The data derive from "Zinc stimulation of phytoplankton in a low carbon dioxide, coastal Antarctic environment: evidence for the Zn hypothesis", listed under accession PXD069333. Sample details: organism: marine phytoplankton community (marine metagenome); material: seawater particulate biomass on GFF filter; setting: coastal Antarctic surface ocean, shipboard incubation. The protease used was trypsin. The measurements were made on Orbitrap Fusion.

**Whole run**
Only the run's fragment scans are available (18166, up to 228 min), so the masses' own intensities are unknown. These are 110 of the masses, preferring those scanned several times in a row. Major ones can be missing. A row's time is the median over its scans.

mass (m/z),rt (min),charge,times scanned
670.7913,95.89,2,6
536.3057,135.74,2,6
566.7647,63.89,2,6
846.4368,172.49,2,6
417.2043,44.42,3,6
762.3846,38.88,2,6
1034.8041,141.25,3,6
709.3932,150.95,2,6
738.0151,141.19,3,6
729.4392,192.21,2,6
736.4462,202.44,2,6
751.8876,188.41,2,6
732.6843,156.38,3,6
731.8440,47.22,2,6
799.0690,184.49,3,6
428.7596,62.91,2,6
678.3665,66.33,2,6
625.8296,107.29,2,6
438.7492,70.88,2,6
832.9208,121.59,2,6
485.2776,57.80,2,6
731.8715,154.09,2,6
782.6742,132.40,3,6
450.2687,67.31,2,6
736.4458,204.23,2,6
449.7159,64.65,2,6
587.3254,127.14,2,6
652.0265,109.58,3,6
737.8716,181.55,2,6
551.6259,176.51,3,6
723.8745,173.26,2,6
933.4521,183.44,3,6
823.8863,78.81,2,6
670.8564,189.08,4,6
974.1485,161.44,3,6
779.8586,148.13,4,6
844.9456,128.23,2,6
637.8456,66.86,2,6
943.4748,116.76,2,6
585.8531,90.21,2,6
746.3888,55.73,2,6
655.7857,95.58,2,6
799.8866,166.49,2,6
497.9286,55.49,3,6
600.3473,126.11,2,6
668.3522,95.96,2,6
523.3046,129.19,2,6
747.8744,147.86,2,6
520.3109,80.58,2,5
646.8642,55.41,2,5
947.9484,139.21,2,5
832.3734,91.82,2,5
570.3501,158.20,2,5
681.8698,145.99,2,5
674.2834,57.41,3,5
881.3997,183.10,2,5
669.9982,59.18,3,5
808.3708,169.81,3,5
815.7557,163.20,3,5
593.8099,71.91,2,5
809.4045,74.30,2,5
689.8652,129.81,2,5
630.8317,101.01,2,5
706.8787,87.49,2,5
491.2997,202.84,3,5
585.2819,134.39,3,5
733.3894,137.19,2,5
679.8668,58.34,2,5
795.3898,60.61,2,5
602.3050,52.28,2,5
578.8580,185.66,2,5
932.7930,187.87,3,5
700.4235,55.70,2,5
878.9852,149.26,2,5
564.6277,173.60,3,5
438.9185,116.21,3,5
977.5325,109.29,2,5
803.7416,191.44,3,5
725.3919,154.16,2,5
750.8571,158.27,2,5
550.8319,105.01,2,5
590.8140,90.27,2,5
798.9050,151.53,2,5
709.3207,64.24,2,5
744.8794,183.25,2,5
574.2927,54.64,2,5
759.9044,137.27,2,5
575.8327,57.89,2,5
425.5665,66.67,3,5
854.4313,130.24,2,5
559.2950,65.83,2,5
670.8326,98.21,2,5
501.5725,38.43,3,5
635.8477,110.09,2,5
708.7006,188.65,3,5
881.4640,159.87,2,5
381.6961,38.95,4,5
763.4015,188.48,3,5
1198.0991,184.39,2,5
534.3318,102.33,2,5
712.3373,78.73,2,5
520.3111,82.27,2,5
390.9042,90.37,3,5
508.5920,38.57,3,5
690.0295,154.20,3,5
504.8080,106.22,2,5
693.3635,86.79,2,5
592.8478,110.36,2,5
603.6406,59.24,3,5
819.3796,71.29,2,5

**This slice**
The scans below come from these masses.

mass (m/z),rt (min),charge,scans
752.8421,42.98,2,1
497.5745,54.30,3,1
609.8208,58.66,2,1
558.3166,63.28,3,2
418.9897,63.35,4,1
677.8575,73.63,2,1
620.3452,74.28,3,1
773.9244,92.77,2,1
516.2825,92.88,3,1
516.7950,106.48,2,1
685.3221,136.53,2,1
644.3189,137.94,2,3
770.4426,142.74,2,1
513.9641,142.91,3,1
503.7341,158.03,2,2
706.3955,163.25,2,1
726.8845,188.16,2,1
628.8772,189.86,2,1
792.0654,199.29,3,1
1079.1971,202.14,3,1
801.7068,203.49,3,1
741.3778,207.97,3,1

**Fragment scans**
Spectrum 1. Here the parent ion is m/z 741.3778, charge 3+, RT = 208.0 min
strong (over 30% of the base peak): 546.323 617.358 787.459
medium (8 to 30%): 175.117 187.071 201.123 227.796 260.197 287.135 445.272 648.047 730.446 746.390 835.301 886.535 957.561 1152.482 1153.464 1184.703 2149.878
Likeliest peptide: SGETEDSFIADLAVGLATGQIK
P(correct): 90%
Assigned peaks: [(260.197, "y2"), (445.272, "y4"), (546.323, "y5"), (617.358, "y6"), (730.446, "y7"), (787.459, "y8"), (886.535, "y9"), (957.561, "y10"), (1152.482, "b11"), (835.301, "b8-H2O"), (187.071, "int GE"), (287.135, "int TGQ")]

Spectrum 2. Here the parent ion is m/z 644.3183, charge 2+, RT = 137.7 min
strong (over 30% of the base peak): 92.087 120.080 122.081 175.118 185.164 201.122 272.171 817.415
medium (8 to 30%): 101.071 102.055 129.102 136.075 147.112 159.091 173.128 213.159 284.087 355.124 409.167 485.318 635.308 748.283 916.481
Likeliest peptide: unidentified

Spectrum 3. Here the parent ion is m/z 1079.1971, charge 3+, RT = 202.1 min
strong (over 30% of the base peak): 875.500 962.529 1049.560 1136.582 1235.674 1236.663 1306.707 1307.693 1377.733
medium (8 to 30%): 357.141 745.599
Likeliest peptide: M[Oxidation]KEGQNDIYYITGESIAAVSSSPFLETLR
P(correct): 90%
Assigned peaks: [(875.500, "y7"), (962.529, "y8"), (1049.560, "y9"), (1136.582, "y10"), (1235.674, "y11"), (1306.707, "y12"), (1377.733, "y13")]

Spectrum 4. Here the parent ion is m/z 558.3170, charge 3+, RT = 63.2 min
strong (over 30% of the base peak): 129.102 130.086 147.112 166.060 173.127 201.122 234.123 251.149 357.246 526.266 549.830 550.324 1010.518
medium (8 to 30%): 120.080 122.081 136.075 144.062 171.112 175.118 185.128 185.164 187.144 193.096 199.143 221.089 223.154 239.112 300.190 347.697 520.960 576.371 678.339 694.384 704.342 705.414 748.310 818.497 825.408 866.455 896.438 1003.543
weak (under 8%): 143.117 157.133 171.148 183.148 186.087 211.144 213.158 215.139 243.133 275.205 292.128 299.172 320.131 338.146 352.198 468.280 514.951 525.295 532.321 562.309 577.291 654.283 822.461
Likeliest peptide: IHTVVISTQHAEPLK
P(correct): 99%
Assigned peaks: [(147.112, "y1"), (357.246, "y3"), (694.384, "y6"), (347.697, "y6^2+"), (822.461, "y7"), (1010.518, "y9"), (562.309, "y10^2+"), (251.149, "b2"), (352.198, "b3"), (550.324, "b5"), (129.102, "y1-H2O"), (130.086, "y1-NH3"), (468.280, "y4-H2O"), (532.321, "b5-H2O"), (223.154, "a2"), (300.190, "int TVV"), (338.146, "int HAE")]

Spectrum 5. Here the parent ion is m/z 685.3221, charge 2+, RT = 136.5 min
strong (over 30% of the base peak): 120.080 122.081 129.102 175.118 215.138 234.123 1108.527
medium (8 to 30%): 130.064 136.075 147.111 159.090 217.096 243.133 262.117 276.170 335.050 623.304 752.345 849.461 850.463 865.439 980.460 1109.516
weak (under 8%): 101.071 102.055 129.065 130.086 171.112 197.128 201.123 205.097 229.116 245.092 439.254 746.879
Likeliest peptide: NFGADLEFVSDR
P(correct): 99%
Assigned peaks: [(175.118, "y1"), (623.304, "y5"), (752.345, "y6"), (865.439, "y7"), (980.460, "y8"), (1108.527, "y10"), (262.117, "b2"), (245.092, "b2-NH3"), (234.123, "a2"), (102.055, "Imm-E"), (120.080, "Imm-F")]

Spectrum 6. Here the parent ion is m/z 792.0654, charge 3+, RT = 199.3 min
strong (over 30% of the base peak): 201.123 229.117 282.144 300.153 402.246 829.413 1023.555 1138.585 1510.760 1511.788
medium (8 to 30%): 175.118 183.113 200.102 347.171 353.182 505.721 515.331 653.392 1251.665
Likeliest peptide: EVAAFAQFGSDLDAATQHLLNR
P(correct): 90%
Assigned peaks: [(175.118, "y1"), (402.246, "y3"), (515.331, "y4"), (1023.555, "y9"), (1138.585, "y10"), (1251.665, "y11"), (1510.760, "y14"), (829.413, "y15^2+"), (229.117, "b2"), (300.153, "b3"), (282.144, "b3-H2O"), (353.182, "b4-H2O"), (201.123, "a2"), (200.102, "int AQ"), (347.171, "int FAQ")]

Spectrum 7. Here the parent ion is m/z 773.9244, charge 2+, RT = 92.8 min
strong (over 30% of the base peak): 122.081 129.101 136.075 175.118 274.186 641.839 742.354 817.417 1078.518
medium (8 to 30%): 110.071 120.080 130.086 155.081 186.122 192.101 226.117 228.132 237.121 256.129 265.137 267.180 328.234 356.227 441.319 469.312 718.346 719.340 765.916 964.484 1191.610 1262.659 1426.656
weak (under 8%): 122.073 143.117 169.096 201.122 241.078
Likeliest peptide: KGVAINFVTNNDVR
P(correct): 90%
Assigned peaks: [(175.118, "y1"), (274.186, "y2"), (718.346, "y6"), (817.417, "y7"), (964.484, "y8"), (1078.518, "y9"), (1191.610, "y10"), (1262.659, "y11"), (186.122, "b2"), (356.227, "b4"), (469.312, "b5"), (169.096, "b2-NH3"), (267.180, "b3-H2O"), (328.234, "a4"), (441.319, "a5"), (201.122, "int VT"), (228.132, "int IN"), (120.080, "Imm-F")]

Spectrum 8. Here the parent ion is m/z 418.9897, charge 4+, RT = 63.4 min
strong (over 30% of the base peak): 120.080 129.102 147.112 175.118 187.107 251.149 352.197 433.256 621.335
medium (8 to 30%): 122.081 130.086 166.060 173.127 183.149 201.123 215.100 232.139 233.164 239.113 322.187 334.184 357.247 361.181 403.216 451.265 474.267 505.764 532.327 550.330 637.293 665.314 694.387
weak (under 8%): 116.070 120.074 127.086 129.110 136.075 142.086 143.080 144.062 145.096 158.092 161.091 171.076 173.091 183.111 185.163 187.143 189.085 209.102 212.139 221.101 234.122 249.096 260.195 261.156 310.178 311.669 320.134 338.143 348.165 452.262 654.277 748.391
The same neutral mass as scan 4, in a different charge state and at about the same time. Recurring here: scan 4's b2, b3, b5, y1, y3 and y6.
Likeliest peptide: IHTVVISTQHAEPLK
P(correct): 99%
Assigned peaks: [(147.112, "y1"), (260.195, "y2"), (357.247, "y3"), (694.387, "y6"), (505.764, "y9^2+"), (251.149, "b2"), (352.197, "b3"), (451.265, "b4"), (550.330, "b5"), (129.102, "y1-H2O"), (130.086, "y1-NH3"), (403.216, "y7-NH3^2+"), (334.184, "b3-H2O"), (433.256, "b4-H2O"), (532.327, "b5-H2O"), (320.134, "int HAE-H2O"), (338.143, "int HAE")]

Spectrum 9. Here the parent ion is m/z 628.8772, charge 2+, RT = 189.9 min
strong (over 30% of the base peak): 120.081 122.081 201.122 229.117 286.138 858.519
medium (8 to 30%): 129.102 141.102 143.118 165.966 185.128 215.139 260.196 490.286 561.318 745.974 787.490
Likeliest peptide: DLGLALLATELK
P(correct): 99%
Assigned peaks: [(260.196, "y2"), (490.286, "y4"), (561.318, "y5"), (787.490, "y7"), (858.519, "y8"), (229.117, "b2"), (286.138, "b3"), (129.102, "y1-H2O"), (201.122, "a2"), (185.128, "int LA")]

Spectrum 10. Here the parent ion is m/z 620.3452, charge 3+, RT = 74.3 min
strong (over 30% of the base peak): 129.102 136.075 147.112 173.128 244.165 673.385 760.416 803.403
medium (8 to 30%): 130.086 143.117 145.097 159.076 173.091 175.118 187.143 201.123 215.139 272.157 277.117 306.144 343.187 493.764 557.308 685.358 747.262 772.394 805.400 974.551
Likeliest peptide: ATNK[Methyl]QQSITISGASTLPK
P(correct): 85%
Assigned peaks: [(147.112, "y1"), (244.165, "y2"), (673.385, "y7"), (760.416, "y8"), (974.551, "y10"), (173.091, "b2"), (685.358, "b6"), (343.187, "b6^2+"), (772.394, "b7"), (493.764, "b9^2+"), (129.102, "y1-H2O"), (130.086, "y1-NH3"), (145.097, "a2"), (159.076, "int AS"), (173.128, "int SI-CO"), (187.143, "int IT-CO"), (201.123, "int SI"), (215.139, "int IT")]

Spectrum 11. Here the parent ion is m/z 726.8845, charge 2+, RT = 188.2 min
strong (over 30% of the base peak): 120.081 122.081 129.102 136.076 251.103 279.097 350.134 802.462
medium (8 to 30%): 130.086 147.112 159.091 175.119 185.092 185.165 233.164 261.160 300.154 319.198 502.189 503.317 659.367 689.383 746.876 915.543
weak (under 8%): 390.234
Likeliest peptide: DYATSILADLAATK
P(correct): 99%
Assigned peaks: [(147.112, "y1"), (319.198, "y3"), (390.234, "y4"), (503.317, "y5"), (689.383, "y7"), (802.462, "y8"), (915.543, "y9"), (279.097, "b2"), (350.134, "b3"), (129.102, "y1-H2O"), (130.086, "y1-NH3"), (251.103, "a2"), (300.154, "int LAD"), (136.076, "Imm-Y")]

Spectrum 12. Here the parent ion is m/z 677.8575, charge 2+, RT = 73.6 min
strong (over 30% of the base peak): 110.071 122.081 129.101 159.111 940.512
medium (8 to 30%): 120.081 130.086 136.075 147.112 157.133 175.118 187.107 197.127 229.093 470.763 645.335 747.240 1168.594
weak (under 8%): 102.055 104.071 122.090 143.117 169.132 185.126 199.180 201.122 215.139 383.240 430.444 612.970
Likeliest peptide: SVGGNPVVFDHVK
P(correct): 80%
Assigned peaks: [(147.112, "y1"), (383.240, "y3"), (645.335, "y5"), (940.512, "y8"), (470.763, "y8^2+"), (1168.594, "y11"), (187.107, "b2"), (129.101, "y1-H2O"), (130.086, "y1-NH3"), (159.111, "a2"), (169.132, "int PV-CO"), (197.127, "int PV"), (229.093, "int GGN"), (110.071, "Imm-H"), (120.081, "Imm-F")]

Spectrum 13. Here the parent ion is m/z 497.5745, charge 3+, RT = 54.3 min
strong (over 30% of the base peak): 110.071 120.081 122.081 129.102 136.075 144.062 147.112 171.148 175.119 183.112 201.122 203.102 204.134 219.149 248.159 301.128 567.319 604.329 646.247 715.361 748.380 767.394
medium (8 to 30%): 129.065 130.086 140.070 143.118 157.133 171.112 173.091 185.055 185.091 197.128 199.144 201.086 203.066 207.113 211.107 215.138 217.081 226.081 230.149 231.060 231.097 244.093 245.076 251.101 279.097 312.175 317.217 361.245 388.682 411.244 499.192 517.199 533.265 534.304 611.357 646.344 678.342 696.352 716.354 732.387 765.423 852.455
Likeliest peptide: YHSEEIQNEITK
P(correct): 99%
Assigned peaks: [(147.112, "y1"), (248.159, "y2"), (361.245, "y3"), (604.329, "y5"), (732.387, "y6"), (301.128, "b2"), (517.199, "b4"), (646.247, "b5"), (129.102, "y1-H2O"), (130.086, "y1-NH3"), (230.149, "y2-H2O"), (715.361, "y6-NH3"), (499.192, "b4-H2O"), (110.071, "Imm-H"), (136.075, "Imm-Y")]

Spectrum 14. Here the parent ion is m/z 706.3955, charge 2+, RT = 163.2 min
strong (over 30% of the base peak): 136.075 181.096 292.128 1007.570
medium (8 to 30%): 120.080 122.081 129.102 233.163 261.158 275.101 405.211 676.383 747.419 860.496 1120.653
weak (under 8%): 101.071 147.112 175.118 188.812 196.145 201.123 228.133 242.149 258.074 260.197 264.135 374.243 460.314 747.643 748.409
Likeliest peptide: YQIFLASESLIK
P(correct): 99%
Assigned peaks: [(147.112, "y1"), (260.197, "y2"), (460.314, "y4"), (676.383, "y6"), (747.419, "y7"), (860.496, "y8"), (1007.570, "y9"), (1120.653, "y10"), (292.128, "b2"), (405.211, "b3"), (129.102, "y1-H2O"), (275.101, "b2-NH3"), (264.135, "a2"), (201.123, "int SL"), (233.163, "int IF-CO"), (242.149, "int QI"), (261.158, "int IF"), (374.243, "int IFL"), (101.071, "Imm-Q"), (120.080, "Imm-F"), (136.075, "Imm-Y")]

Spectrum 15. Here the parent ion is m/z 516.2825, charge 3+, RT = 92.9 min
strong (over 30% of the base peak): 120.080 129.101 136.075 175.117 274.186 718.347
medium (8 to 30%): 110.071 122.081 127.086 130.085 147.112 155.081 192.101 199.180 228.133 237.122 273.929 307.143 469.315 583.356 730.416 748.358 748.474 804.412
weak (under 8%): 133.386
Same neutral mass as scan 7, in a different charge state and at about the same time. Recurring here: scan 7's b5, y1, y2 and y6.
Likeliest peptide: KGVAINFVTNNDVR
P(correct): 90%
Assigned peaks: [(175.117, "y1"), (274.186, "y2"), (718.347, "y6"), (469.315, "b5"), (583.356, "b6"), (730.416, "b7"), (228.133, "int IN"), (120.080, "Imm-F")]

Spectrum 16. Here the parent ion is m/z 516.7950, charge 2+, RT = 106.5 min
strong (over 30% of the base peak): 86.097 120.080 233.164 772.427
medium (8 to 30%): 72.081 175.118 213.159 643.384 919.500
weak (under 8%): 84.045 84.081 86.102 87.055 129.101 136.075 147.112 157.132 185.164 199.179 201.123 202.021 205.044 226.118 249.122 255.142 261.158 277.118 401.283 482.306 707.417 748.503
Likeliest peptide: unidentified

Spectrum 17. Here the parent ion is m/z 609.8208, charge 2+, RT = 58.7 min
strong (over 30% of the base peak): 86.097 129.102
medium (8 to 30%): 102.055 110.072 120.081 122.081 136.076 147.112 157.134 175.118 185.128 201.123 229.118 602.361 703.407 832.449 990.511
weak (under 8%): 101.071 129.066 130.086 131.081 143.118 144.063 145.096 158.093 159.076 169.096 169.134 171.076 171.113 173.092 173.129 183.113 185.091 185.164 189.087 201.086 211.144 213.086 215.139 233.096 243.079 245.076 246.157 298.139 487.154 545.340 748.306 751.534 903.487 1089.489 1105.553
Likeliest peptide: LDSAETGTGLVR
P(correct): 99%
Assigned peaks: [(175.118, "y1"), (545.340, "y5"), (602.361, "y6"), (703.407, "y7"), (832.449, "y8"), (903.487, "y9"), (990.511, "y10"), (1105.553, "y11"), (229.118, "b2"), (158.093, "y1-NH3"), (298.139, "b3-H2O"), (201.123, "a2"), (131.081, "int SA-CO"), (143.118, "int GL-CO"), (159.076, "int SA"), (171.113, "int GL"), (173.092, "int AE-CO"), (201.086, "int AE"), (86.097, "Imm-L/I"), (102.055, "Imm-E")]

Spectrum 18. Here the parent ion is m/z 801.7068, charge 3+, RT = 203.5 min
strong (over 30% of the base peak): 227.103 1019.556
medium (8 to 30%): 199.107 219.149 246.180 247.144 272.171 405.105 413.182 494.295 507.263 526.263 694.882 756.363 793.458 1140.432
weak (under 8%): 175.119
Likeliest peptide: VFIM[Oxidation]DNC[Carbamidomethyl]EDLMPEWLTFVK
P(correct): 85%
Assigned peaks: [(246.180, "y2"), (494.295, "y4"), (793.458, "y6"), (1019.556, "y8"), (247.144, "b2"), (507.263, "b4"), (1140.432, "b9"), (219.149, "a2"), (199.107, "int PE-CO"), (227.103, "int PE"), (405.105, "int C[Carbamidomethyl]ED"), (413.182, "int PEW"), (526.263, "int PEWL")]

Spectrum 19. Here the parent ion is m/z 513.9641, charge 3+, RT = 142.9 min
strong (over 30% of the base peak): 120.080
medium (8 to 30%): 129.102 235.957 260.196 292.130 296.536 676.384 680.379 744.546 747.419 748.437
Compared with scan 14, this peptide measures about 128.09 Da heavier. Shared peaks include scan 14's y2, y6 and y7.
Likeliest peptide: KYQIFLASESLIK
P(correct): 90%
Assigned peaks: [(260.196, "y2"), (676.384, "y6"), (747.419, "y7"), (680.379, "b5"), (129.102, "y1-H2O"), (292.130, "int YQ"), (120.080, "Imm-F")]

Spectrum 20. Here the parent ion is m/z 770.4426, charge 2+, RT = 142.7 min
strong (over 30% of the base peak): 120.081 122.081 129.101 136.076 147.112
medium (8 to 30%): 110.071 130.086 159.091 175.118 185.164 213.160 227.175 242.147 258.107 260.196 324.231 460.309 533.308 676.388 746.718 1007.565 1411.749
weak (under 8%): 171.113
Compared with scan 14, this peptide measures about 128.09 Da heavier. Shared peaks include that scan's y1, y2, y4, y6 and y9. Shifted by that mass: scan 14's b3 to 533.308 (b4 here).
Likeliest peptide: KYQIFLASESLIK
P(correct): 90%
Assigned peaks: [(147.112, "y1"), (260.196, "y2"), (460.309, "y4"), (676.388, "y6"), (1007.565, "y9"), (533.308, "b4"), (129.101, "y1-H2O"), (130.086, "y1-NH3"), (120.081, "Imm-F"), (136.076, "Imm-Y")]

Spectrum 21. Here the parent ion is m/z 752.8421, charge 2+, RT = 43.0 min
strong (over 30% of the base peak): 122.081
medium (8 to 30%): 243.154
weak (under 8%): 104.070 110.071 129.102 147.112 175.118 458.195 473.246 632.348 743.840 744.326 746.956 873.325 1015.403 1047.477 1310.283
Likeliest peptide: RGEDGNEDAAPFAR
P(correct): 90%
Assigned peaks: [(175.118, "y1"), (632.348, "y6"), (1047.477, "y10"), (458.195, "b4"), (873.325, "b8"), (1015.403, "b10"), (473.246, "y4-NH3"), (743.840, "parent-H2O^2+"), (744.326, "parent-NH3^2+")]

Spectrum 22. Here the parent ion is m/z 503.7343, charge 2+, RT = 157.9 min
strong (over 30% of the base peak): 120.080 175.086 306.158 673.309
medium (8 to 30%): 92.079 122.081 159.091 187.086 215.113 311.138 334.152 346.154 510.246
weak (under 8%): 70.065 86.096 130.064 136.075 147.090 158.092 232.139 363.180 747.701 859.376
Likeliest peptide: FWYFMGR
P(correct): 99%
Assigned peaks: [(232.139, "y2"), (363.180, "y3"), (510.246, "y4"), (673.309, "y5"), (859.376, "y6"), (334.152, "b2"), (158.092, "y1-NH3"), (215.113, "y2-NH3"), (346.154, "y3-NH3"), (306.158, "a2"), (311.138, "int YF"), (120.080, "Imm-F"), (136.075, "Imm-Y"), (159.091, "Imm-W")]

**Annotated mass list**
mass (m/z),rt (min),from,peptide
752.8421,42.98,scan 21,RGEDGNEDAAPFAR
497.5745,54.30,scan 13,YHSEEIQNEITK
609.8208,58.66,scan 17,LDSAETGTGLVR
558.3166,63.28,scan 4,IHTVVISTQHAEPLK
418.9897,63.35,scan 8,IHTVVISTQHAEPLK
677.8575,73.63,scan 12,SVGGNPVVFDHVK (uncertain)
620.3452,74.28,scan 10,ATNK[Methyl]QQSITISGASTLPK
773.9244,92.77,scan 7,KGVAINFVTNNDVR
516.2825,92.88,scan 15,KGVAINFVTNNDVR
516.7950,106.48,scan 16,not assigned
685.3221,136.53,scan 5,NFGADLEFVSDR
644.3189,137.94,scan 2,not assigned
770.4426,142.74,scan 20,KYQIFLASESLIK
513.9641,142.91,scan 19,KYQIFLASESLIK
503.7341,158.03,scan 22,FWYFMGR
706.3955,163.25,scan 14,YQIFLASESLIK
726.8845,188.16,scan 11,DYATSILADLAATK
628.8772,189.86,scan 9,DLGLALLATELK
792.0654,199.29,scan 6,EVAAFAQFGSDLDAATQHLLNR
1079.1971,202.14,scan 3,M[Oxidation]KEGQNDIYYITGESIAAVSSSPFLETLR
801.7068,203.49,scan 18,VFIM[Oxidation]DNC[Carbamidomethyl]EDLMPEWLTFVK
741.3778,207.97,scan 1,SGETEDSFIADLAVGLATGQIK